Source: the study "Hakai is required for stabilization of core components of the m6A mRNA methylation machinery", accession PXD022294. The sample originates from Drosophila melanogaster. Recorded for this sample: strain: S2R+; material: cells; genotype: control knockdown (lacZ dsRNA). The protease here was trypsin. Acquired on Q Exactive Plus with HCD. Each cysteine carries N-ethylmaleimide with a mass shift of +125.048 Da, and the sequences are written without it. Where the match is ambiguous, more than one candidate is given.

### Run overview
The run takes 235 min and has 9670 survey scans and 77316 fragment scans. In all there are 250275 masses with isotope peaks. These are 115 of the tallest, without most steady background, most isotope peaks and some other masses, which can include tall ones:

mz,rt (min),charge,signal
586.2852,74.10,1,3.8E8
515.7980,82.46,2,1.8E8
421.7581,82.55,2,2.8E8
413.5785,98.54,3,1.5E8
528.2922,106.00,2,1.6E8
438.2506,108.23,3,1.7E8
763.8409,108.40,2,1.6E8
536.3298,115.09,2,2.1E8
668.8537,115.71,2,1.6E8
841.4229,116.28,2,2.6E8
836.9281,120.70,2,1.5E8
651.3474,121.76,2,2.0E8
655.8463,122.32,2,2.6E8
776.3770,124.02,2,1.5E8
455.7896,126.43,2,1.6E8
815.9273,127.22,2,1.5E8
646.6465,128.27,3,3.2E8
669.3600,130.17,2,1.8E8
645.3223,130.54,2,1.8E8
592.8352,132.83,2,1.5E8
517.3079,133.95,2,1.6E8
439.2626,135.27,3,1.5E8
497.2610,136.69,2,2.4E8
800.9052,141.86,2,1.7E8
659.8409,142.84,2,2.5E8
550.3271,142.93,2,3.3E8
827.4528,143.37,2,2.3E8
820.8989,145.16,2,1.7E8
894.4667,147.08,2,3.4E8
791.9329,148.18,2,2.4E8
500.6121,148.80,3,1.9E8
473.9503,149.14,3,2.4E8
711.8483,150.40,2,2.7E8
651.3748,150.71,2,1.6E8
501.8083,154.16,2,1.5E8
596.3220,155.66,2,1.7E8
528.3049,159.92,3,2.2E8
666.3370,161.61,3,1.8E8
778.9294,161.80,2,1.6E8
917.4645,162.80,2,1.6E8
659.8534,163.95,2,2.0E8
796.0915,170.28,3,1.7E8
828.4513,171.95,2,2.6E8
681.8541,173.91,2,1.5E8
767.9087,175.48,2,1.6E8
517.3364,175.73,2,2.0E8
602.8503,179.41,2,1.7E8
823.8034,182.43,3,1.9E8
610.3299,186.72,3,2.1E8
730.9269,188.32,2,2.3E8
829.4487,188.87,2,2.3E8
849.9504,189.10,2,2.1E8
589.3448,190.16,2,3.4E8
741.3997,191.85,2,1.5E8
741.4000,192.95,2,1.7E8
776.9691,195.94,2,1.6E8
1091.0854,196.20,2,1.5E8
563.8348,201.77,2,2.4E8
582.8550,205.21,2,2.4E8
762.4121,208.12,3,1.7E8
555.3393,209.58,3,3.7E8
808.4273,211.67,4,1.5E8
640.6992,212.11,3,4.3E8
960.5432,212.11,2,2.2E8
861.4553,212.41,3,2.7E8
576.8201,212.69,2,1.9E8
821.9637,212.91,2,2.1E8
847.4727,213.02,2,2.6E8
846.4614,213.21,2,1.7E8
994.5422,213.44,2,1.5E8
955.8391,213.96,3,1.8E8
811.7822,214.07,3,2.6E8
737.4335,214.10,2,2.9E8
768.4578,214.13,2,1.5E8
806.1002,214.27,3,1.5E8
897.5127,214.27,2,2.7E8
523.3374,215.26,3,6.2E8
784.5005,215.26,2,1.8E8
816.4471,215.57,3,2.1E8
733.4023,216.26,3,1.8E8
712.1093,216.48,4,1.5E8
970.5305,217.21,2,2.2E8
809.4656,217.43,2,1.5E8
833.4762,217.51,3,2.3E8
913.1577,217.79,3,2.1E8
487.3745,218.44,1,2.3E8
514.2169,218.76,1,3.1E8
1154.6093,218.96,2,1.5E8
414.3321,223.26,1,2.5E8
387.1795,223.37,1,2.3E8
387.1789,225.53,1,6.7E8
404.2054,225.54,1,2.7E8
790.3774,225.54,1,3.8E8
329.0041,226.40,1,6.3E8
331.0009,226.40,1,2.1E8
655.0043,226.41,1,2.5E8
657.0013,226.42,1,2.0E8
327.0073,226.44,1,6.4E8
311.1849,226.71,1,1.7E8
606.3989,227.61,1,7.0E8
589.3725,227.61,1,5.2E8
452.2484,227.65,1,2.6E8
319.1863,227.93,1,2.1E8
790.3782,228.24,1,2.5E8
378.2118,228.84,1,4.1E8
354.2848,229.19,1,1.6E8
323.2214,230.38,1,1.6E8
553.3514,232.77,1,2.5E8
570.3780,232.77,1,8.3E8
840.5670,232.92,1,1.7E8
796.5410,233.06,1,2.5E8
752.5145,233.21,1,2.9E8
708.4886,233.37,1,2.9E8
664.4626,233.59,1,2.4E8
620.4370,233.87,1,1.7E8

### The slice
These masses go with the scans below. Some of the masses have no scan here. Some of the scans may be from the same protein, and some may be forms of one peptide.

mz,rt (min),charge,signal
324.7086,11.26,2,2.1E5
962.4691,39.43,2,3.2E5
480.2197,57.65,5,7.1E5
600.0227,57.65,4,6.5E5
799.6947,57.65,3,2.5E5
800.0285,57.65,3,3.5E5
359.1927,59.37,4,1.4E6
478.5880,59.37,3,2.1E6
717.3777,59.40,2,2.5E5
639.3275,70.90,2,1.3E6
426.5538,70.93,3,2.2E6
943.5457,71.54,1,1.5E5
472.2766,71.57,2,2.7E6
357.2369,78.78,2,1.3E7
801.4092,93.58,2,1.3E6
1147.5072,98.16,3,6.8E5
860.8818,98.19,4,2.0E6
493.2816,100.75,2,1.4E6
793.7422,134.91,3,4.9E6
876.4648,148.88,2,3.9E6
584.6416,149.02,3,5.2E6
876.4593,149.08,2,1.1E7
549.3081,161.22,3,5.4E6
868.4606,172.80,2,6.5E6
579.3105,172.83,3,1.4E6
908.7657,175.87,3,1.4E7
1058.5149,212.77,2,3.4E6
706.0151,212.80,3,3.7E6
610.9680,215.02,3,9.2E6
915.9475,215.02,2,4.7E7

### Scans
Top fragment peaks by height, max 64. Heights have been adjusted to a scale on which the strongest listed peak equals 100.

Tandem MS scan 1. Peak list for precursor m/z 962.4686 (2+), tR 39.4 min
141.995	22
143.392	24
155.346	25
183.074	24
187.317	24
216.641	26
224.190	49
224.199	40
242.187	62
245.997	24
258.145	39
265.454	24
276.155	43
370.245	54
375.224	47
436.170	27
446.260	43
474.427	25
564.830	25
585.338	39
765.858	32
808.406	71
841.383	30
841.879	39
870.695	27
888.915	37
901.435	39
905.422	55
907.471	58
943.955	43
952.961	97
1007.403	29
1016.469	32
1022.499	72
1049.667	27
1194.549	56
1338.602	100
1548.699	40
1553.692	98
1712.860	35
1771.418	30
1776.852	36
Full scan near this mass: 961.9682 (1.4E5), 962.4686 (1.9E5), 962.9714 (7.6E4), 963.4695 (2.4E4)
Proposed sequence: LKQSQGSGDDVSTSSAVEK via the M+1 peak
Confidence in the match: 0.90
Other candidates: none
Source protein: E1 ubiquitin-activating enzyme (Uba1, Q8T0L3)
Ion assignments: b2 242.187 | y2-H2O 258.145 | y2 276.155 | b3 370.245 | y3 375.224 | y4 446.260 | b5 585.338 | b16-H2O^2 765.858 | y8 808.406 | y17^2 841.383 | y17^2 M+1 841.879 | b18^2 888.915 | b9 901.435 | y18^2 905.422 | y9 907.471 | parent-H2O^2 952.961 | b10 1016.469 | y10 1022.499 | y12 1194.549 | y14 1338.602 | b16 1548.699 | y16 1553.692

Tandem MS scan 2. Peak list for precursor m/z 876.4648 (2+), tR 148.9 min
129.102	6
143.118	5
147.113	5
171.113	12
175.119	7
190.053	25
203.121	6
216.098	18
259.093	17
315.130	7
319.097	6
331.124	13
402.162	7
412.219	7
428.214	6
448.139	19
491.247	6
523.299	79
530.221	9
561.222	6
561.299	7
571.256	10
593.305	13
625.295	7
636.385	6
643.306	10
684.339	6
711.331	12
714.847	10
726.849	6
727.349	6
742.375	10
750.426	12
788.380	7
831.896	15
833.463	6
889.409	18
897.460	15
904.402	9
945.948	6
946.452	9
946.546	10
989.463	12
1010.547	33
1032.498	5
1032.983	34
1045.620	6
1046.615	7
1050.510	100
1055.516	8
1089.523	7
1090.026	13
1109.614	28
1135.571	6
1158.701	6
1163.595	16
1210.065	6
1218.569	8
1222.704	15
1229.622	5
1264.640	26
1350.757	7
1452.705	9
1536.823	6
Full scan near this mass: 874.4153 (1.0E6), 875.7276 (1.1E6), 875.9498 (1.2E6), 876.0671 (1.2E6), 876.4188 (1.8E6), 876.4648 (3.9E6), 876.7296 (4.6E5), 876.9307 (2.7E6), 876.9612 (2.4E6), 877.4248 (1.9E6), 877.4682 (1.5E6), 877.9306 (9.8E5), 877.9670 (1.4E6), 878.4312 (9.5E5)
Proposed sequence: SQDAQLVIM[Oxidation]NLPGPPR
Confidence in the match: 0.90
Other candidates: none
Source protein: Kazachoc, isoform D (kcc, Q8MLQ5)
Ion assignments: y1 175.119 | b2 216.098 | QDA internal 315.130 | b3 331.124 | b4 402.162 | DAQL internal 428.214 | y5 523.299 | b5 530.221 | b6-H2O 625.295 | y6 636.385 | b6 643.306 | b7 742.375 | y7 750.426 | y8-CH4SO 833.463 | y8 897.460 | y9-CH4SO 946.546 | y9 1010.547 | y10-CH4SO 1045.620 | y10-CH4SO M+1 1046.615 | y10 1109.614 | y11-CH4SO 1158.701 | y11 1222.704 | b11 1229.622 | y12 1350.757 | y14 1536.823
Likely interfering peptide: VAEGMTLPELGYTQDK (2+, m/z 876.43): y1 147.113 | b2 171.113 | y4 491.247 | y6 711.331 | y9 1050.510 | y10 1163.595 | y11 1264.640 | y13 1452.705

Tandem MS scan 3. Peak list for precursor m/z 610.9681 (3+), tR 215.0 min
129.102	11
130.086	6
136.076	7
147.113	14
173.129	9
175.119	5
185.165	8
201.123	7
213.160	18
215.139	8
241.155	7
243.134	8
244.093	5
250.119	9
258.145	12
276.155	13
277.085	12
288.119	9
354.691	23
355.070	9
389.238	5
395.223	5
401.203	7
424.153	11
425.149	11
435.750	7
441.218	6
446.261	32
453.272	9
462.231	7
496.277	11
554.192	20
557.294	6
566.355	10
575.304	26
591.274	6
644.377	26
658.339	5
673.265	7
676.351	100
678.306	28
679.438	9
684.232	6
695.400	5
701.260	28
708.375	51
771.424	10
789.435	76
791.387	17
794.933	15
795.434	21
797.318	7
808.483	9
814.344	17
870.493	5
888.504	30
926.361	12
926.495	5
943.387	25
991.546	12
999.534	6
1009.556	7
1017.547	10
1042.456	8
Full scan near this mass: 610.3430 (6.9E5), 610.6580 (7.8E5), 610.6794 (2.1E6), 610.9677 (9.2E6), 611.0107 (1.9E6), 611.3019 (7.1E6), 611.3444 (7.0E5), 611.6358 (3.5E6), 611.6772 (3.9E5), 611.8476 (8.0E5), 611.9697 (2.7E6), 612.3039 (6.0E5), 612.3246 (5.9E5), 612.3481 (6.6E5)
Proposed sequence: NYM[Oxidation]EFLEVLTEGLEK
Confidence in the match: 0.99
Other candidates: none
Source protein: Kazachoc, isoform D (kcc, Q8MLQ5)
Ion assignments: y1-H2O 129.102 | y1-NH3 130.086 | immonium Y 136.076 | y1 147.113 | VL-CO internal 185.165 | VL internal 213.160 | LT internal 215.139 | LE internal 243.134 | a2 250.119 | y2-H2O 258.145 | y2 276.155 | M[Oxidation]E internal 277.085 | TEG internal 288.119 | y3 389.238 | y7^2 395.223 | LTEG internal 401.203 | M[Oxidation]EF internal 424.153 | b3 425.149 | y8-H2O^2 435.750 | y4 446.261 | b4 554.192 | y5-H2O 557.294 | y5 575.304 | y6-H2O 658.339 | a5 673.265 | y6 676.351 | b5-NH3 684.232 | b5 701.260 | y7-H2O 771.424 | y7 789.435 | b6-NH3 797.318 | b6 814.344 | y8-H2O 870.493 | y8 888.504 | b7-NH3 926.361 | b7 943.387 | y9-H2O 999.534 | y9 1017.547 | b8 1042.456

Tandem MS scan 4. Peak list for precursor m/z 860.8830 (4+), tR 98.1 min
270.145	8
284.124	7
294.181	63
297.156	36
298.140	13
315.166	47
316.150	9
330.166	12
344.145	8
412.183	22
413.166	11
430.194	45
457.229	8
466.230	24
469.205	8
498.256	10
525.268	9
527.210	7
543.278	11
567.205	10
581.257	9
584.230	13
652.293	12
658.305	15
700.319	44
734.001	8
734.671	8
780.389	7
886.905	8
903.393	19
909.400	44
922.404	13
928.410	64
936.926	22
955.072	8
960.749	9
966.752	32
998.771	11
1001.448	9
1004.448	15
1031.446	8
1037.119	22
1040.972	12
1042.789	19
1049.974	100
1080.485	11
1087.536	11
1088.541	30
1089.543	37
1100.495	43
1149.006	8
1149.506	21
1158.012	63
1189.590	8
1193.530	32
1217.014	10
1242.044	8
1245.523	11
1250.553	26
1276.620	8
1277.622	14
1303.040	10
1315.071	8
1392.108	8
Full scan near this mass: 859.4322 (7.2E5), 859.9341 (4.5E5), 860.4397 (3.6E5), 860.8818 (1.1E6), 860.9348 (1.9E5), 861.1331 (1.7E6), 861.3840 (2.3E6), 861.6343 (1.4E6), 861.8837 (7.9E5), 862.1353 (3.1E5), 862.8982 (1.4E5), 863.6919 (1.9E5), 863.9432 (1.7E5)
Proposed sequence: NSIDLDGPENADTPETTSNKDESTEKADGDFK
Confidence in the match: 0.99
Other candidates: none
Source protein: Kazachoc, isoform D (kcc, Q8MLQ5)
Ion assignments: GPE internal 284.124 | y2 294.181 | b3-H2O 297.156 | b3-NH3 298.140 | b3 315.166 | SID internal 316.150 | DLD internal 344.145 | b4-H2O 412.183 | b4-NH3 413.166 | b4 430.194 | IDLD internal 457.229 | y4 466.230 | b5-H2O 525.268 | PENAD internal 527.210 | b5 543.278 | y5 581.257 | y6 652.293 | b6 658.305 | y19^3 700.319 | y20^3 734.001 | y7 780.389 | y25^3 909.400 | y26^3 928.410 | y17^2 936.926 | y27^3 966.752 | y18^2 1001.448 | y28^3 1004.448 | y19-H2O^2 1040.972 | y29^3 1042.789 | y19^2 1049.974 | y30^3 1080.485 | y20^2 1100.495 | y21-H2O^2 1149.006 | y21-NH3^2 1149.506 | y21^2 1158.012 | y22^2 1193.530 | y23-NH3^2 1242.044 | y23^2 1250.553 | y24^2 1315.071 | y26^2 1392.108

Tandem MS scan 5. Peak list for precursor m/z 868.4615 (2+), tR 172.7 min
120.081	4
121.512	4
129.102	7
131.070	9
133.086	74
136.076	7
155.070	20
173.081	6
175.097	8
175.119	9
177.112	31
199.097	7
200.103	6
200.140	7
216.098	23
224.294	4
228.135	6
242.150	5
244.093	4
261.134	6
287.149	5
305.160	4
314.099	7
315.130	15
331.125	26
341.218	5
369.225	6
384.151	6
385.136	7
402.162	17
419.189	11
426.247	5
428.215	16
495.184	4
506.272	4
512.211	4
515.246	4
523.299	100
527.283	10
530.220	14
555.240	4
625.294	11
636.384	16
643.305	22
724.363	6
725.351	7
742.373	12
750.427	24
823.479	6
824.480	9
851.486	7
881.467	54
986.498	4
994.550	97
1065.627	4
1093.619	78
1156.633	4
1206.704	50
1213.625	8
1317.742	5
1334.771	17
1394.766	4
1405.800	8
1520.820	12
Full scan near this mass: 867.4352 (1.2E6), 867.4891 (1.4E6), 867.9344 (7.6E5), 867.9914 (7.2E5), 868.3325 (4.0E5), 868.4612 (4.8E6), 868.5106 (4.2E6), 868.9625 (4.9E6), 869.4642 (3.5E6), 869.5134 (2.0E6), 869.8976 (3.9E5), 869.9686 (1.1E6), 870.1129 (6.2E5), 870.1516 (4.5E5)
Against scan 2, the neutral mass is about 16.01 Da lighter. Recurring here: scan 2's b4, b5, b6, b7, y1, y5, y6 and y7. Shifted by that mass: that scan's b11 to 1213.625, y8 to 881.467, y9 to 994.550, y10 to 1093.619, y11 to 1206.704.
Proposed sequence: SQDAQLVIMNLPGPPR
Confidence in the match: 0.99
Other candidates: none
Source protein: Kazachoc, isoform D (kcc, Q8MLQ5)
Ion assignments: y1 175.119 | AQ internal 200.103 | NL-CO internal 200.140 | b2 216.098 | NL internal 228.135 | QL internal 242.150 | QD internal 244.093 | b3-NH3 314.099 | QDA internal 315.130 | b3 331.125 | QLV internal 341.218 | y3 369.225 | b4-H2O 384.151 | b4-NH3 385.136 | b4 402.162 | y4 426.247 | DAQL internal 428.215 | y5-NH3 506.272 | b5-H2O 512.211 | y5 523.299 | b5 530.220 | b6-H2O 625.294 | y6 636.384 | b6 643.305 | b7-H2O 724.363 | b7-NH3 725.351 | b7 742.373 | y7 750.427 | y8 881.467 | b9 986.498 | y9 994.550 | y10 1093.619 | y11 1206.704 | b11 1213.625 | y12-NH3 1317.742 | y12 1334.771 | y13 1405.800 | y14 1520.820

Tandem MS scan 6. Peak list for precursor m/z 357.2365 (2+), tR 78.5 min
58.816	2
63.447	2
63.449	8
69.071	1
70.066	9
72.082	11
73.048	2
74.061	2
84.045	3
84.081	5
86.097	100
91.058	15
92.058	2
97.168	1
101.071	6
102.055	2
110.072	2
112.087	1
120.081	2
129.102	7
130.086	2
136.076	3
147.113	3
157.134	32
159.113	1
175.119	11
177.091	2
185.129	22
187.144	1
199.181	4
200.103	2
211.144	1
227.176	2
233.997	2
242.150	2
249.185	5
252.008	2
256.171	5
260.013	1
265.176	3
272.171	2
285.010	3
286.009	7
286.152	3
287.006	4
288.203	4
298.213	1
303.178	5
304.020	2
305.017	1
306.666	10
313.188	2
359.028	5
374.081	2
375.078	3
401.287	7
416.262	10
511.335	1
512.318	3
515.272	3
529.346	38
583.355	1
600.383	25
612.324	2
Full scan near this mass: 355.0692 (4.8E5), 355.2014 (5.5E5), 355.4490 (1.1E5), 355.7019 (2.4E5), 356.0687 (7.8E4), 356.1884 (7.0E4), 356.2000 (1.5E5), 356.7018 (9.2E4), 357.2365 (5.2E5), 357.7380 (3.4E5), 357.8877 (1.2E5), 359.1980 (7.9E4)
Proposed sequence: no confident match

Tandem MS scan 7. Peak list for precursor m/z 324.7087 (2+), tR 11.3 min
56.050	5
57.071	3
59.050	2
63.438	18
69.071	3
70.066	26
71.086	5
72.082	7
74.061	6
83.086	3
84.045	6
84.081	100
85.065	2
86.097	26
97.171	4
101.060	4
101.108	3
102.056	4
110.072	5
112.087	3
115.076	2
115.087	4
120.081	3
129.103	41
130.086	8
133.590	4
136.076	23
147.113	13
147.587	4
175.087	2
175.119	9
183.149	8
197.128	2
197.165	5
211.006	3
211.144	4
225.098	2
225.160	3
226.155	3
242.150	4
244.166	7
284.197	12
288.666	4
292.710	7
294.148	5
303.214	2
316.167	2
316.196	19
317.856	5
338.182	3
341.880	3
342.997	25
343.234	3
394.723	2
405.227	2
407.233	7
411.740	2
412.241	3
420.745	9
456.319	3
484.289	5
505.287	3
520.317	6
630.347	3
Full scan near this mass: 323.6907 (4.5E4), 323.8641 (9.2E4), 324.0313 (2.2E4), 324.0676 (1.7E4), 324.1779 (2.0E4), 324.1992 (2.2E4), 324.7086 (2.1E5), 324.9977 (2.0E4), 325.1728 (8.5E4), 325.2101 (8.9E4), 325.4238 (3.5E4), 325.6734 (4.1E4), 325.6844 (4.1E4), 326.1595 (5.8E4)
Proposed sequence: none found

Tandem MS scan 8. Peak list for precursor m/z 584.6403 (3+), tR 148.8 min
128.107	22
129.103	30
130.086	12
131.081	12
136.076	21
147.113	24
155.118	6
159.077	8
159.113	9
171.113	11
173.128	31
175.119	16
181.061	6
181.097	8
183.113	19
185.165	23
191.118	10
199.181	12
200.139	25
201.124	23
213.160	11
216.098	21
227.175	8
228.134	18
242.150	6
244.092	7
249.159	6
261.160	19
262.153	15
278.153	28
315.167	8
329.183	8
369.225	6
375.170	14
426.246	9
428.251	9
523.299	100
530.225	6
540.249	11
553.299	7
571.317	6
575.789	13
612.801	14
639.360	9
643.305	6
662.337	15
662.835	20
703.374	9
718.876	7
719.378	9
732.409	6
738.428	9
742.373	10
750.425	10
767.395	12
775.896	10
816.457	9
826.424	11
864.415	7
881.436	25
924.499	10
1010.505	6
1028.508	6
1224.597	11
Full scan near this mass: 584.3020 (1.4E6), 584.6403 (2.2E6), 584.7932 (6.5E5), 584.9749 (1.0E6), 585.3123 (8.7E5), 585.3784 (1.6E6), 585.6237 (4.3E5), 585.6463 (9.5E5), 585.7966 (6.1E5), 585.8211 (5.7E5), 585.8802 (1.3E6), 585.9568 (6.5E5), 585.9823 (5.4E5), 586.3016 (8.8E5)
Same neutral mass as scan 2, in a different charge state and at about the same time. Shared peaks include that scan's b2, b5, b6, b7, y1, y5 and y7.
Proposed sequence: SQDAQLVIM[Oxidation]NLPGPPR
Confidence in the match: 0.99
Other candidates: none
Source protein: Kazachoc, isoform D (kcc, Q8MLQ5)
Ion assignments: y1 175.119 | b2 216.098 | y5^2 262.153 | y3 369.225 | IM[Oxidation]N internal 375.170 | y4 426.246 | y5 523.299 | b5 530.225 | b6 643.305 | b7 742.373 | y7 750.425
Likely interfering peptide: VTNLVDVNEKVFDMK (3+, m/z 584.31): y1 147.113 | b2 201.124 | y2 278.153 | b3 315.167 | b4 428.251 | y4 540.249 | y8 1010.505 | y10 1224.597

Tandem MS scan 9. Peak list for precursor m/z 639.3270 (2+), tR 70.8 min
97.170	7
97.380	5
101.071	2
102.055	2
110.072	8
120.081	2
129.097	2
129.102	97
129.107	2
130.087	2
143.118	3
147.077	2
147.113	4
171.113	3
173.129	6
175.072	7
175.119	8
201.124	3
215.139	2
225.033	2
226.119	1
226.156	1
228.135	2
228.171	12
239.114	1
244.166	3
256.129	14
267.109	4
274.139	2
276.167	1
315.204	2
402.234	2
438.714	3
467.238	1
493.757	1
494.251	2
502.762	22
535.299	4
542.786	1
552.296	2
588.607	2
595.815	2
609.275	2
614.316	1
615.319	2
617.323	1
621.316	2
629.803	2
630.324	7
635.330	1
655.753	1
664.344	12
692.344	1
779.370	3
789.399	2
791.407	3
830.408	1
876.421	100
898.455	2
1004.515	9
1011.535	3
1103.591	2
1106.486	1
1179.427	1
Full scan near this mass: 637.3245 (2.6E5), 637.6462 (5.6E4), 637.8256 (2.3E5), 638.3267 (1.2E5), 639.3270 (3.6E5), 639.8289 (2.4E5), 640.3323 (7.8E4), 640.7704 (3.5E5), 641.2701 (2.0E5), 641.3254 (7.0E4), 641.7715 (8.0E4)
Proposed sequence: SSVKPDEFNVR
Confidence in the match: 0.99
Other candidates: none
Source protein: Kazachoc, isoform D (kcc, Q8MLQ5)
Ion assignments: immonium E 102.055 | immonium F 120.081 | a2 147.077 | b2 175.072 | y1 175.119 | KP internal 226.156 | VK internal 228.171 | b3-H2O 256.129 | b3 274.139 | SVK internal 315.204 | b4 402.234 | y7^2 438.714 | y8-H2O^2 493.757 | y8-NH3^2 494.251 | y8^2 502.762 | y4 535.299 | y9^2 552.296 | y10^2 595.815 | b6 614.316 | parent-H2O^2 630.324 | y5 664.344 | y6 779.370 | y7 876.421 | y8 1004.515 | y9 1103.591

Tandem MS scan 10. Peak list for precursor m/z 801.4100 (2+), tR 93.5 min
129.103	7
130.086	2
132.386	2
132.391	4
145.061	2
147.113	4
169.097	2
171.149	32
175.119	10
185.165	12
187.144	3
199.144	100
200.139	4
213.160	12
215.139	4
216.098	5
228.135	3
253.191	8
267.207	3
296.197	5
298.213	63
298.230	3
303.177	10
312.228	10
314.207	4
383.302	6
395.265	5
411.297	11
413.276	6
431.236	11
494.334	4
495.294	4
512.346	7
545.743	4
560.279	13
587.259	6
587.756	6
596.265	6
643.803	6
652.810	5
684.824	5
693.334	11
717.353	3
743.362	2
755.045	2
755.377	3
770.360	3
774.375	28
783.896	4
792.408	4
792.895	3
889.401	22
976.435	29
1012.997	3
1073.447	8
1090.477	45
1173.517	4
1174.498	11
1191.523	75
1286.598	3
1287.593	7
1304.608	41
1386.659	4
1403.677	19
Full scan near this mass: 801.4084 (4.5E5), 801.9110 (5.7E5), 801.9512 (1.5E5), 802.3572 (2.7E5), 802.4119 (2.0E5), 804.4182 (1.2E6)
Proposed sequence: unidentified

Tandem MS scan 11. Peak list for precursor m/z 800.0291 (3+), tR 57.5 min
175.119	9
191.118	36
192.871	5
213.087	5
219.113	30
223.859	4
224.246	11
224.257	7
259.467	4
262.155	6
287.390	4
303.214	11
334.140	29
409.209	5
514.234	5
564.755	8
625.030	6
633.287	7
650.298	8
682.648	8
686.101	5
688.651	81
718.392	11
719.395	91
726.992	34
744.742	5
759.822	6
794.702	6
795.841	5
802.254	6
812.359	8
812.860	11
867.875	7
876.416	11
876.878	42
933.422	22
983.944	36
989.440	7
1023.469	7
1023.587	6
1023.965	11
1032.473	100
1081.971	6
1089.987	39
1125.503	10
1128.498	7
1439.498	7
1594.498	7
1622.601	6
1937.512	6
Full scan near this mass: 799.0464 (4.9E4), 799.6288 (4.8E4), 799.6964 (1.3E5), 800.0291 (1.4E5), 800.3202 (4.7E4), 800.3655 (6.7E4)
Proposed sequence: FADPTIEETQHHDSQNDEKR via the M+1 peak
Confidence in the match: 0.99
Other candidates: none
Source protein: Kazachoc, isoform D (kcc, Q8MLQ5)
Ion assignments: y1 175.119 | a2 191.118 | DP internal 213.087 | b2 219.113 | y2 303.214 | b3 334.140 | b5-H2O 514.234 | y9^2 564.755 | y10^2 633.287 | y17^3 688.651 | y18^3 726.992 | b14-H2O^2 795.841 | y13^2 812.359 | y13^2 M+1 812.860 | y14-H2O^2 867.875 | y7 876.416 | y14^2 876.878 | y15^2 933.422 | y16^2 983.944 | y17-H2O^2 1023.469 | y17-NH3^2 1023.965 | y17^2 1032.473 | y18^2 1089.987 | y19^2 1125.503 | y9 1128.498

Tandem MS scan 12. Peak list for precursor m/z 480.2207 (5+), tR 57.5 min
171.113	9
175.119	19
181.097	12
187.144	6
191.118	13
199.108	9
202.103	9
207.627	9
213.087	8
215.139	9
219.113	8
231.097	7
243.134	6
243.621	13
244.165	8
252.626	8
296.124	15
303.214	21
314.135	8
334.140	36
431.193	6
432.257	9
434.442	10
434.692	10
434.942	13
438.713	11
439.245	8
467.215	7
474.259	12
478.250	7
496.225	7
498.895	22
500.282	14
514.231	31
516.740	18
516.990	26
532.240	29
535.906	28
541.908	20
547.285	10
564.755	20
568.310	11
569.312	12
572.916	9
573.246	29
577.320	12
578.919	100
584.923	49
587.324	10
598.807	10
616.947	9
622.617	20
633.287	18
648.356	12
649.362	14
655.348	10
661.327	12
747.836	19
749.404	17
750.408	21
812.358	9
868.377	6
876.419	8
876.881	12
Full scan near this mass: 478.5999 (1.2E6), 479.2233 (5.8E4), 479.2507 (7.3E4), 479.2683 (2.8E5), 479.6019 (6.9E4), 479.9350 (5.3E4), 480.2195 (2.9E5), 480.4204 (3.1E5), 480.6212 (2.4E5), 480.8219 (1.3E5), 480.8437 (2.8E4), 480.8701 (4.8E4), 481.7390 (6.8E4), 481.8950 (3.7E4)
Proposed sequence: FADPTIEETQHHDSQNDEKR
Confidence in the match: 0.99
Other candidates: none
Source protein: Kazachoc, isoform D (kcc, Q8MLQ5)
Ion assignments: PT-CO internal 171.113 | y1 175.119 | PT-H2O internal 181.097 | TI-CO internal 187.144 | a2 191.118 | PT internal 199.108 | y3-H2O^2 207.627 | DP internal 213.087 | TI internal 215.139 | b2 219.113 | ET internal 231.097 | IE internal 243.134 | DPT-H2O internal 296.124 | y2 303.214 | DPT internal 314.135 | b3 334.140 | b4 431.193 | y3 432.257 | y7^2 438.713 | y8^2 496.225 | y12^3 498.895 | b5-H2O 514.231 | b5 532.240 | y13^3 541.908 | y4 547.285 | y9^2 564.755 | y14^3 584.923 | y15^3 622.617 | y10^2 633.287 | y5 661.327 | y12^2 747.836 | y13^2 812.358 | y7 876.419 | y14^2 876.881

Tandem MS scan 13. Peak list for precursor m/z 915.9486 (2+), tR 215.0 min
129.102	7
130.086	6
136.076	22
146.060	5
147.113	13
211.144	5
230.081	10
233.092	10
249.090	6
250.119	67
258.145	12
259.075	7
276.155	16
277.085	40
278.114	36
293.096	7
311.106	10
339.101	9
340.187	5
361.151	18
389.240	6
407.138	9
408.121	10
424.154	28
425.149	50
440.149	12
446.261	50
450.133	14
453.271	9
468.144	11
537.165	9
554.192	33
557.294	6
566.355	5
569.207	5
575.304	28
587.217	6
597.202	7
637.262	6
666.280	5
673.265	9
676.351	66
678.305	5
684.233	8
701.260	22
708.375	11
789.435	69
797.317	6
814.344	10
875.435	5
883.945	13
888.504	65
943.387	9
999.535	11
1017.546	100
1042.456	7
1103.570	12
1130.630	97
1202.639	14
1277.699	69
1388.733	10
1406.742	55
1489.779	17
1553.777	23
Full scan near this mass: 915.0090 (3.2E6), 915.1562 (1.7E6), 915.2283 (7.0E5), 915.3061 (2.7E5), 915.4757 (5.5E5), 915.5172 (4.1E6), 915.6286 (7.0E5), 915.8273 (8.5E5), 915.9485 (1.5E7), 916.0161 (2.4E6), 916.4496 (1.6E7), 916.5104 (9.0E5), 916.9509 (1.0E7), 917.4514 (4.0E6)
Same neutral mass as scan 3, in a different charge state and at about the same time. Recurring here: scan 3's y2, y3, y4, y5, y6, y7, y8 and y9.
Proposed sequence: NYM[Oxidation]EFLEVLTEGLEK
Confidence in the match: 0.99
Other candidates: none
Source protein: Kazachoc, isoform D (kcc, Q8MLQ5)
Ion assignments: y1-H2O 129.102 | y1-NH3 130.086 | immonium Y 136.076 | y1 147.113 | M[Oxidation]E-CO internal 249.090 | a2 250.119 | y2-H2O 258.145 | M[Oxidation]E-H2O internal 259.075 | y2 276.155 | M[Oxidation]E internal 277.085 | b2 278.114 | YM[Oxidation] internal 311.106 | b3-CH4SO 361.151 | y3 389.240 | b3-H2O 407.138 | b3-NH3 408.121 | M[Oxidation]EF internal 424.154 | b3 425.149 | YM[Oxidation]E internal 440.149 | y4 446.261 | b4-NH3 537.165 | b4 554.192 | y5-H2O 557.294 | y5 575.304 | YM[Oxidation]EF internal 587.217 | b5-CH4SO 637.262 | a5 673.265 | y6 676.351 | b5-NH3 684.233 | b5 701.260 | y7 789.435 | b6-NH3 797.317 | b6 814.344 | parent-CH4SO^2 883.945 | y8 888.504 | b7 943.387 | y9-H2O 999.535 | y9 1017.546 | b8 1042.456 | y10 1130.630 | y11 1277.699 | y12-H2O 1388.733 | y12 1406.742 | y13-CH4SO 1489.779 | y13 1553.777

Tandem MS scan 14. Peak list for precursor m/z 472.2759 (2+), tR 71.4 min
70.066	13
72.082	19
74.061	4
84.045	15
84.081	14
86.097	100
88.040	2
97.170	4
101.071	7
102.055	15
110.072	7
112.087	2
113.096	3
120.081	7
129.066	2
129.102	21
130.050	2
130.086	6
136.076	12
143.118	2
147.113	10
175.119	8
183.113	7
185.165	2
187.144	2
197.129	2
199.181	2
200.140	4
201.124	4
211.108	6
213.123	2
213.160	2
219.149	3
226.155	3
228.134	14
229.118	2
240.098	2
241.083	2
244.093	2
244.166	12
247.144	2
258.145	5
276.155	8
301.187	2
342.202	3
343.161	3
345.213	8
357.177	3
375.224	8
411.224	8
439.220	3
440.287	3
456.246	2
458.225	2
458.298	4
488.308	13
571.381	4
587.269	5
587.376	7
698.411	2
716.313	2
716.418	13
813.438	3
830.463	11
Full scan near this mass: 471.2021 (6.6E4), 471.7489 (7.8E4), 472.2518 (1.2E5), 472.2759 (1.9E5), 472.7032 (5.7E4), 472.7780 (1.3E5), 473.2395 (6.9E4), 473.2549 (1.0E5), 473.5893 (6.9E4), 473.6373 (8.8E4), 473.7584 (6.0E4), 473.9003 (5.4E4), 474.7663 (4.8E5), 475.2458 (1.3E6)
Proposed sequence: LNEVIVEK
Confidence in the match: 0.99
Other candidates: none
Source protein: Kazachoc, isoform D (kcc, Q8MLQ5)
Ion assignments: immonium V 72.082 | immonium E-H2O 84.045 | immonium K-NH3 84.081 | immonium L/I 86.097 | immonium E 102.055 | y1-H2O 129.102 | y1-NH3 130.086 | y1 147.113 | VI-CO internal 185.165 | a2 200.140 | EV-CO internal 201.124 | b2-NH3 211.108 | VI internal 213.160 | b2 228.134 | EV internal 229.118 | NE internal 244.093 | y2-H2O 258.145 | y2 276.155 | EVI internal 342.202 | NEV internal 343.161 | b3 357.177 | y3 375.224 | b4-NH3 439.220 | b4 456.246 | y4 488.308 | y5 587.376 | y6-H2O 698.411 | y6 716.418 | y7-NH3 813.438 | y7 830.463

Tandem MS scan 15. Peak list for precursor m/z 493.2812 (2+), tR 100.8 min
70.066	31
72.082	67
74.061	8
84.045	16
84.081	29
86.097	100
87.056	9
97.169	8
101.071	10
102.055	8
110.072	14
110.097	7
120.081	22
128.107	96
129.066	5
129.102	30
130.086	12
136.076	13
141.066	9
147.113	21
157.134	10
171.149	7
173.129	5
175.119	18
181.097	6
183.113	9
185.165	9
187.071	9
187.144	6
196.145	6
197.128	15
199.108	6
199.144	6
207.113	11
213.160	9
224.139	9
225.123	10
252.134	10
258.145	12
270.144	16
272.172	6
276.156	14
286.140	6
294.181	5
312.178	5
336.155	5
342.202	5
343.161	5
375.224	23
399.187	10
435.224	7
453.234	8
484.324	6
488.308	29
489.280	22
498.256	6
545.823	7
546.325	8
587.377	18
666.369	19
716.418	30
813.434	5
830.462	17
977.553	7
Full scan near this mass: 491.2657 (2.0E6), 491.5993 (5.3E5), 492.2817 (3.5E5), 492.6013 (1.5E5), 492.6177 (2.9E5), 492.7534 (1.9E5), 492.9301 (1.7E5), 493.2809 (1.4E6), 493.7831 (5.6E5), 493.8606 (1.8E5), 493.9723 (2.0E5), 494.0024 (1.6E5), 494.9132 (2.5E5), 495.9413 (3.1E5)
Compared with scan 14, the neutral mass is about 42.01 Da heavier. Shared peaks include that scan's y1, y2, y3, y4, y5, y6 and y7. Moved by the same mass: scan 14's b2 to 270.144, b3 to 399.187, b4 to 498.256.
Proposed sequence: [Acetyl]-LNEVIVEK
Confidence in the match: 0.85
Other candidates: none
Source protein: Kazachoc, isoform D (kcc, Q8MLQ5)
Ion assignments: immonium V 72.082 | immonium E-H2O 84.045 | immonium K-NH3 84.081 | immonium L/I 86.097 | immonium N 87.056 | immonium E 102.055 | a1 128.107 | y1-H2O 129.102 | y1-NH3 130.086 | y1 147.113 | VI-CO internal 185.165 | VI internal 213.160 | b2-H2O 252.134 | y2-H2O 258.145 | b2 270.144 | y2 276.156 | EVI internal 342.202 | NEV internal 343.161 | y3 375.224 | b3 399.187 | y4 488.308 | b4 498.256 | y5 587.377 | y6 716.418 | y7-NH3 813.434 | y7 830.462

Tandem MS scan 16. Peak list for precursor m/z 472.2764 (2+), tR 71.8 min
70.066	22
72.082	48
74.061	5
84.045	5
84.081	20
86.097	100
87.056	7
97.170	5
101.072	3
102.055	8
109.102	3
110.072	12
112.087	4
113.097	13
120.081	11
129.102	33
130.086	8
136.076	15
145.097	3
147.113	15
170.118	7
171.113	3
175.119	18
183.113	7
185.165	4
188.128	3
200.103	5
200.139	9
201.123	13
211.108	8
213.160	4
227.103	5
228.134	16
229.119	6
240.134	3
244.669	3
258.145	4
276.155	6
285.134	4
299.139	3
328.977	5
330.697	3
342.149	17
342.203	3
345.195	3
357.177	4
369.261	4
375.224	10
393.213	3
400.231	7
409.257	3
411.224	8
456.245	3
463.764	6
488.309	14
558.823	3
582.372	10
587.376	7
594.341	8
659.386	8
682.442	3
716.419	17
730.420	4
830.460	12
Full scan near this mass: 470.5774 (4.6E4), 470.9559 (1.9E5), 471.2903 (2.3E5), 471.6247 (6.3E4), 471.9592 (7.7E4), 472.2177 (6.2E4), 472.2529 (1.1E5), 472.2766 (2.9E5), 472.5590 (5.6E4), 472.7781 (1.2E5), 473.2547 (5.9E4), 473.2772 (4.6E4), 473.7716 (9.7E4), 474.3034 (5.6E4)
The same precursor as scan 14 and at about the same time. Shared peaks include that scan's b4, y1, y2, y3, y4, y5, y6 and y7.
Proposed sequence: LNEVIVEK
Confidence in the match: 0.99
Other candidates: none
Source protein: Kazachoc, isoform D (kcc, Q8MLQ5)
Ion assignments: immonium V 72.082 | immonium E-H2O 84.045 | immonium K-NH3 84.081 | immonium L/I 86.097 | immonium N 87.056 | immonium E 102.055 | y1-H2O 129.102 | y1-NH3 130.086 | y1 147.113 | VI-CO internal 185.165 | a2 200.139 | EV-CO internal 201.123 | b2-NH3 211.108 | VI internal 213.160 | b2 228.134 | EV internal 229.119 | y2-H2O 258.145 | y2 276.155 | EVI internal 342.203 | b3 357.177 | y3 375.224 | b4 456.245 | parent-NH3^2 463.764 | y4 488.309 | y5 587.376 | y6 716.419 | y7 830.460
Likely interfering peptide: RVIVNVAGAKVER (3+, m/z 470.96): y1 175.119 | b3 369.261 | b5 582.372 | y6 659.386 | y7 730.420

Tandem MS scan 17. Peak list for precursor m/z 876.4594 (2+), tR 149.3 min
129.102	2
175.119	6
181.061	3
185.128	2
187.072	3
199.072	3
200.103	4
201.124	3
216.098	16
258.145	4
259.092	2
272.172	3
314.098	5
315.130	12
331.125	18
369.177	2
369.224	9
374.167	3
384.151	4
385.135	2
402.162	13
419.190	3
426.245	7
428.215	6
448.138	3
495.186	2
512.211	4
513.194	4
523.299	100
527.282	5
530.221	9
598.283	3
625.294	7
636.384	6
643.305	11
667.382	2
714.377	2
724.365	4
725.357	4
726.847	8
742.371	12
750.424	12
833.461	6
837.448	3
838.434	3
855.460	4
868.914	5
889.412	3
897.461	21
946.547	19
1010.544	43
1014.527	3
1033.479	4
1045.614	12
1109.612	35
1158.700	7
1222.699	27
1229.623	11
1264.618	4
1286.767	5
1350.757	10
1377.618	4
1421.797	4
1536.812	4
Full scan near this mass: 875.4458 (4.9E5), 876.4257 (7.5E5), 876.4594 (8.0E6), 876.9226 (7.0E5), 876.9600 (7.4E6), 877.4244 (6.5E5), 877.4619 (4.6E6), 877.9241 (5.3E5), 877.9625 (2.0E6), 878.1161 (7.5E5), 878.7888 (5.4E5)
Same neutral mass as scan 8, at another charge and at about the same time. Recurring here: that scan's b5, b6, b7, y1, y3, y4, y5 and y7.
Proposed sequence: SQDAQLVIM[Oxidation]NLPGPPR
Confidence in the match: 0.99
Other candidates: none
Source protein: Kazachoc, isoform D (kcc, Q8MLQ5)
Ion assignments: y1 175.119 | DA internal 187.072 | b2-NH3 199.072 | AQ internal 200.103 | b2 216.098 | y2 272.172 | b3-NH3 314.098 | QDA internal 315.130 | b3 331.125 | y3 369.224 | a4 374.167 | b4-H2O 384.151 | b4-NH3 385.135 | b4 402.162 | y4 426.245 | DAQL internal 428.215 | b5-H2O 512.211 | b5-NH3 513.194 | y5 523.299 | b5 530.221 | b6-H2O 625.294 | y6 636.384 | b6 643.305 | a7 714.377 | b7-H2O 724.365 | b7 742.371 | y7 750.424 | y8-CH4SO 833.461 | b8-H2O 837.448 | b8-NH3 838.434 | b8 855.460 | y8 897.461 | y9-CH4SO 946.547 | y9 1010.544 | y10-CH4SO 1045.614 | y10 1109.612 | y11-CH4SO 1158.700 | y11 1222.699 | b11 1229.623 | y12-CH4SO 1286.767 | y12 1350.757 | y13 1421.797 | y14 1536.812

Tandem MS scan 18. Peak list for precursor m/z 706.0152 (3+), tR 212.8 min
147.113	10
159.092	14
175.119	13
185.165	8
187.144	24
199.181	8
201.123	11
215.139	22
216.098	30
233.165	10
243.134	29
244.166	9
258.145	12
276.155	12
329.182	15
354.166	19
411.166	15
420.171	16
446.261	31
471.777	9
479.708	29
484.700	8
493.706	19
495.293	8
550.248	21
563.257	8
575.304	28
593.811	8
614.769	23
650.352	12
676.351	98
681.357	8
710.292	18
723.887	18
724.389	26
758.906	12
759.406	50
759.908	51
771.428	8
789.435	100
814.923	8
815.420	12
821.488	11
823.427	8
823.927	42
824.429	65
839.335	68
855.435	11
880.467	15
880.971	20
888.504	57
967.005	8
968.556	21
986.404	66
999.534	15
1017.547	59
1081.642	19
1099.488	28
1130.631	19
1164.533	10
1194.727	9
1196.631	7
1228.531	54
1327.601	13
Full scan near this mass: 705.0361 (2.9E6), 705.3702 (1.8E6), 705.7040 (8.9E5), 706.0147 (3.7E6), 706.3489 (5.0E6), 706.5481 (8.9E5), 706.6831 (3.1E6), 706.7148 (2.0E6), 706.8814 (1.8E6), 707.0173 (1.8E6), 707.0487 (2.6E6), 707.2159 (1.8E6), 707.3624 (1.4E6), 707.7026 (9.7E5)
Relative to scan 13, the neutral mass is about 285.14 Da heavier. The peaks in common include scan 13's y2, y4, y5, y6, y7, y8, y9 and y10. Shifted by that mass: scan 13's b2 to 563.257 (b4 here), b3 to 710.292 (b5 here), b4 to 839.335 (b6 here), b5 to 986.404 (b7 here), b6 to 1099.488 (b8 here).
Proposed sequence: ERNYM[Oxidation]EFLEVLTEGLEK
Confidence in the match: 0.99
Other candidates: none
Source protein: Kazachoc, isoform D (kcc, Q8MLQ5)
Ion assignments: y1 147.113 | LT-CO internal 187.144 | LT internal 215.139 | LE internal 243.134 | y2-H2O 258.145 | y2 276.155 | b6-H2O^2 411.166 | b6^2 420.171 | y4 446.261 | b7-H2O^2 484.700 | b7^2 493.706 | b8^2 550.248 | b4 563.257 | y5 575.304 | b9^2 614.769 | y6 676.351 | b5 710.292 | y7-H2O 771.428 | y7 789.435 | b6 839.335 | y8 888.504 | b7 986.404 | y9-H2O 999.534 | y9 1017.547 | b8 1099.488 | y10 1130.631 | b9-CH4SO 1164.533 | b9 1228.531 | b10 1327.601

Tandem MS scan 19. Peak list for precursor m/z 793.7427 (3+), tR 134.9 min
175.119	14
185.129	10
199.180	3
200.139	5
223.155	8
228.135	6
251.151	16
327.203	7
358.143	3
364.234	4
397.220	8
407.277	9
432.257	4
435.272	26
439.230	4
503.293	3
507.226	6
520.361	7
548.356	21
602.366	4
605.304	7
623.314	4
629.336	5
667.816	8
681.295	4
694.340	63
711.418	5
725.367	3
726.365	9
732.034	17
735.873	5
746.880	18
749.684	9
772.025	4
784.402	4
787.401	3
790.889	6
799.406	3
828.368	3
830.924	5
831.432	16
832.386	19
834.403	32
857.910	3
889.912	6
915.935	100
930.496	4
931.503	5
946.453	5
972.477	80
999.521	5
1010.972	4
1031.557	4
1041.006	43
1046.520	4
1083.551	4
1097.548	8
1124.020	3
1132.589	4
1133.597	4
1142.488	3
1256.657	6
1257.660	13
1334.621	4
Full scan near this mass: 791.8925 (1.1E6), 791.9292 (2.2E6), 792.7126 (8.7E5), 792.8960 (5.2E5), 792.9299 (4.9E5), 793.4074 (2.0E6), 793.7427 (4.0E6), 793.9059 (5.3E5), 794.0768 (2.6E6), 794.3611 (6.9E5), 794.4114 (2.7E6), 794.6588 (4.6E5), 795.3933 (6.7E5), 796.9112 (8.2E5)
Proposed sequence: unidentified

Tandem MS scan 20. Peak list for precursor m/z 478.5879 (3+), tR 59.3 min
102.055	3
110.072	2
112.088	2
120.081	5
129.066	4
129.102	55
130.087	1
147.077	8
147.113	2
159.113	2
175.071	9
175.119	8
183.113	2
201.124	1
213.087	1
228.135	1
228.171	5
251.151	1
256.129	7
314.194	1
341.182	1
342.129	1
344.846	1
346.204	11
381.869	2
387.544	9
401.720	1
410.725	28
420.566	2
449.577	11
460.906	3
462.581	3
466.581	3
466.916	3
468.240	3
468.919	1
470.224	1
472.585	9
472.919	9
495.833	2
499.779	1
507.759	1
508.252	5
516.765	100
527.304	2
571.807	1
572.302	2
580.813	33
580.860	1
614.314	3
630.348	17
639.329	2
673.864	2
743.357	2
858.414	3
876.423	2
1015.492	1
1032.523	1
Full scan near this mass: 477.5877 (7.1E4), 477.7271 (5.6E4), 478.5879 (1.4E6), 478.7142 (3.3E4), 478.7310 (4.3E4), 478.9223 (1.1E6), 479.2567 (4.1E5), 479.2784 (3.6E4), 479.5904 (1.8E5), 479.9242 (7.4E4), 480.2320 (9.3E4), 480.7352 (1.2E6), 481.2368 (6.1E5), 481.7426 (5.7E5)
Relative to scan 9, this peptide measures about 156.10 Da heavier. Recurring here: scan 9's b2, b6 and y1. Shifted by that mass, divided by the ion's charge: that scan's y7 to 1032.523 (y8 here), y7^2 to 516.765 (y8^2 here), y8^2 to 580.813 (y9^2 here), y9^2 to 630.348 (y10^2 here), y10^2 to 673.864 (y11^2 here).
Proposed sequence: SSVKPDEFNVRR
Confidence in the match: 0.99
Other candidates: none
Source protein: Kazachoc, isoform D (kcc, Q8MLQ5)
Ion assignments: immonium E 102.055 | immonium R-NH3 112.088 | immonium F 120.081 | a2 147.077 | b2 175.071 | y1 175.119 | PD internal 213.087 | VK internal 228.171 | b3-H2O 256.129 | y2-NH3 314.194 | KPD internal 341.182 | PDE internal 342.129 | y5^2 346.204 | y9^3 387.544 | y6-H2O^2 401.720 | y6^2 410.725 | y10^3 420.566 | y11^3 449.577 | y7^2 468.240 | KPDE internal 470.224 | parent-H2O^3 472.585 | parent-H2O^3 M+1 472.919 | y8-H2O^2 507.759 | y8-NH3^2 508.252 | y8^2 516.765 | y4-NH3 527.304 | y9-H2O^2 571.807 | y9-NH3^2 572.302 | y9^2 580.813 | b6 614.314 | y10^2 630.348 | y11^2 673.864 | b7 743.357 | y8-NH3 1015.492 | y8 1032.523

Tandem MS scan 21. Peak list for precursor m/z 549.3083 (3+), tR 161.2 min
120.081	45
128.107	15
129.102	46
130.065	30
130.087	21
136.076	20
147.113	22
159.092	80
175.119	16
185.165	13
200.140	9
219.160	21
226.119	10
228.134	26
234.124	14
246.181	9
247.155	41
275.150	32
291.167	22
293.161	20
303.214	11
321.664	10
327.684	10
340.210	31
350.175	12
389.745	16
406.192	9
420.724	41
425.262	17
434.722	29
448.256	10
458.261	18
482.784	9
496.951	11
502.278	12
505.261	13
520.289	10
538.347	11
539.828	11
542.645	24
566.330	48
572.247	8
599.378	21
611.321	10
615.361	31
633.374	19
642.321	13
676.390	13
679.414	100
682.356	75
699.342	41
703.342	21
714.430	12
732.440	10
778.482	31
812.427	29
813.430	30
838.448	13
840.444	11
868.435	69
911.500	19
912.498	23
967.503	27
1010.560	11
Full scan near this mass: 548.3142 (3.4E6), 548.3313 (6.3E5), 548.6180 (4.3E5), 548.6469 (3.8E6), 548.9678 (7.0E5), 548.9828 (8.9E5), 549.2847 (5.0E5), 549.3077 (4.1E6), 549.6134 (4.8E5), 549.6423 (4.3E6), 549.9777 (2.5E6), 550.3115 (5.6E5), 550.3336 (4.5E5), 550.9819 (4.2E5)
Proposed sequence: none found

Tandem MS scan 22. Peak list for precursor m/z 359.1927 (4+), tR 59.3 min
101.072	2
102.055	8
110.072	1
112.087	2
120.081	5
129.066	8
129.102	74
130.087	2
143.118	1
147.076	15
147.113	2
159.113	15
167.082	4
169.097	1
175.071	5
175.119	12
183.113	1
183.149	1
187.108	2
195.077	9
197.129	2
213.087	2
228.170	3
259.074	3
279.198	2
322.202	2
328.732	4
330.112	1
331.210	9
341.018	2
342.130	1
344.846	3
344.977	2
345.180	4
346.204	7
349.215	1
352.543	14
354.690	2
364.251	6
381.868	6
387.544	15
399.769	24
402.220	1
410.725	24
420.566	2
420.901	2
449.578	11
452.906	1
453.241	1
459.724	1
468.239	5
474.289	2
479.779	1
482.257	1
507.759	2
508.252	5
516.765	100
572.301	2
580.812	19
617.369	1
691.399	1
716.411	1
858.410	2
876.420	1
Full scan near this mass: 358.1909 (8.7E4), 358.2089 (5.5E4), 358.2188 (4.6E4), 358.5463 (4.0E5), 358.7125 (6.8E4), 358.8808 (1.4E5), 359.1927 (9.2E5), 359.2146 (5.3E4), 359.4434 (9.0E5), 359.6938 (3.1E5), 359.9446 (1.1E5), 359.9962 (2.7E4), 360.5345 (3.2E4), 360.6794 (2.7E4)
The same neutral mass as scan 20, in a different charge state and at about the same time. Shared peaks include scan 20's y5^2, y6^2, y7^2, y8^2, y9^2, y9^3, y10^3 and y11^3.
Proposed sequence: SSVKPDEFNVRR
Confidence in the match: 0.99
Other candidates: none
Source protein: Kazachoc, isoform D (kcc, Q8MLQ5)
Ion assignments: immonium E 102.055 | immonium R-NH3 112.087 | immonium F 120.081 | a2 147.076 | SV-CO internal 159.113 | SV-H2O internal 169.097 | b2 175.071 | y1 175.119 | SV internal 187.108 | PD internal 213.087 | VK internal 228.170 | PDE internal 342.130 | y8^3 344.846 | y8^3 M+1 345.180 | y5^2 346.204 | parent-H2O^4 354.690 | y9^3 387.544 | y6^2 410.725 | y10^3 420.566 | y10^3 M+1 420.901 | y11^3 449.578 | y7-NH3^2 459.724 | y7^2 468.239 | b5-NH3 482.257 | y8-H2O^2 507.759 | y8-NH3^2 508.252 | y8^2 516.765 | y9-NH3^2 572.301 | y9^2 580.812 | y5 691.399

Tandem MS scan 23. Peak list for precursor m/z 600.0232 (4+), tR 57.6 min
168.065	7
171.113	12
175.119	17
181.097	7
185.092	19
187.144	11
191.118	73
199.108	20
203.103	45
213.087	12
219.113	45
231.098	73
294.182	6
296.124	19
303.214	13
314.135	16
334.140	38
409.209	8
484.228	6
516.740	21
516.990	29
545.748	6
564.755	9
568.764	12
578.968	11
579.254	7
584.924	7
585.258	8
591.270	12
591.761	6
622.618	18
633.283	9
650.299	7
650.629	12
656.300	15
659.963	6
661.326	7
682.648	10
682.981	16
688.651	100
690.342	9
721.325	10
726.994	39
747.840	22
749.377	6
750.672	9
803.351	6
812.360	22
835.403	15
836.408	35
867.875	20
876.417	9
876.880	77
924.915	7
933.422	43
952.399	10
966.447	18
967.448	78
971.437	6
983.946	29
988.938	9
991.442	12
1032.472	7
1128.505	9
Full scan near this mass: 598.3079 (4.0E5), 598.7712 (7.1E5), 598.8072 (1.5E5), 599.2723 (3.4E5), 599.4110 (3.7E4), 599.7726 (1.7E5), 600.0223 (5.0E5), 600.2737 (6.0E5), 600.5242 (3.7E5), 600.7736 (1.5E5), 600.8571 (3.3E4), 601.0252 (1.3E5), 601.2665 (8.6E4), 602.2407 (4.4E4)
Same neutral mass as scan 12, in a different charge state and at about the same time. The peaks in common include scan 12's y7, y9^2, y10^2, y12^2, y13^2, y14^2, y14^3 and y15^3.
Proposed sequence: FADPTIEETQHHDSQNDEKR
Confidence in the match: 0.99
Other candidates: none
Source protein: Kazachoc, isoform D (kcc, Q8MLQ5)
Ion assignments: PT-CO internal 171.113 | y1 175.119 | PT-H2O internal 181.097 | DP-CO internal 185.092 | a2 191.118 | PT internal 199.108 | ET-CO internal 203.103 | DP internal 213.087 | b2 219.113 | ET internal 231.098 | DPT-H2O internal 296.124 | y2 303.214 | DPT internal 314.135 | b3 334.140 | y17^4 516.740 | y17^4 M+1 516.990 | y9^2 564.755 | y14^3 584.924 | y14^3 M+1 585.258 | y15^3 622.618 | y10^2 633.283 | y16^3 656.300 | y5 661.326 | y17^3 688.651 | y18^3 726.994 | y12^2 747.840 | y19^3 750.672 | y13-H2O^2 803.351 | y13^2 812.360 | y14-H2O^2 867.875 | y7 876.417 | y14^2 876.880 | y15-NH3^2 924.915 | y15^2 933.422 | y16^2 983.946 | y8 991.442 | y17^2 1032.472 | y9 1128.505

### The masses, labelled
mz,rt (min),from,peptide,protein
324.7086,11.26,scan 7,unassigned,-
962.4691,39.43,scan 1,LKQSQGSGDDVSTSSAVEK via the M+1 peak,Uba1
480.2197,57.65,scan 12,FADPTIEETQHHDSQNDEKR,kcc
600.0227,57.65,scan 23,FADPTIEETQHHDSQNDEKR,kcc
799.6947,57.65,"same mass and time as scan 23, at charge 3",FADPTIEETQHHDSQNDEKR,kcc
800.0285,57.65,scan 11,FADPTIEETQHHDSQNDEKR via the M+1 peak,kcc
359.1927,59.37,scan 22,SSVKPDEFNVRR,kcc
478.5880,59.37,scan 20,SSVKPDEFNVRR,kcc
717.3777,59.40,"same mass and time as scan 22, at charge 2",SSVKPDEFNVRR,kcc
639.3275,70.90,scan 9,SSVKPDEFNVR,kcc
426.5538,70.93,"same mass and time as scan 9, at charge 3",SSVKPDEFNVR,kcc
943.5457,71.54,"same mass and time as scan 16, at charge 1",LNEVIVEK,kcc
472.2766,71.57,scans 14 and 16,LNEVIVEK,kcc
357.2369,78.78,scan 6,unassigned,-
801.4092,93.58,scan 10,unassigned,-
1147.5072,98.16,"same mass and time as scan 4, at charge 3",NSIDLDGPENADTPETTSNKDESTEKADGDFK,kcc
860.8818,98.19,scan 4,NSIDLDGPENADTPETTSNKDESTEKADGDFK,kcc
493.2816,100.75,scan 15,[Acetyl]-LNEVIVEK,kcc
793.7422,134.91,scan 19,unassigned,-
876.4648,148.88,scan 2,SQDAQLVIM[Oxidation]NLPGPPR,kcc
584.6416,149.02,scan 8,SQDAQLVIM[Oxidation]NLPGPPR,kcc
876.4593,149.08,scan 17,SQDAQLVIM[Oxidation]NLPGPPR,kcc
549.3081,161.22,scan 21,unassigned,-
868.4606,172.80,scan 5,SQDAQLVIMNLPGPPR,kcc
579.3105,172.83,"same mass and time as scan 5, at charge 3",SQDAQLVIMNLPGPPR,kcc
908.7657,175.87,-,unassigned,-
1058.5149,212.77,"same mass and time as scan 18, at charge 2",ERNYM[Oxidation]EFLEVLTEGLEK,kcc
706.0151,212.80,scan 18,ERNYM[Oxidation]EFLEVLTEGLEK,kcc
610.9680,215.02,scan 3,NYM[Oxidation]EFLEVLTEGLEK,kcc
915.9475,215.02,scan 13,NYM[Oxidation]EFLEVLTEGLEK,kcc

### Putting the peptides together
- Scans 2, 3, 4, 5, 8, 9, 11, 12, 13, 14, 15, 16, 17, 18, 20, 22 and 23: 8 peptides of Kazachoc, isoform D (kcc, Q8MLQ5). These scans cover residues 942-1005, 1012-1035 and 1042-1058 of its 1074 residues.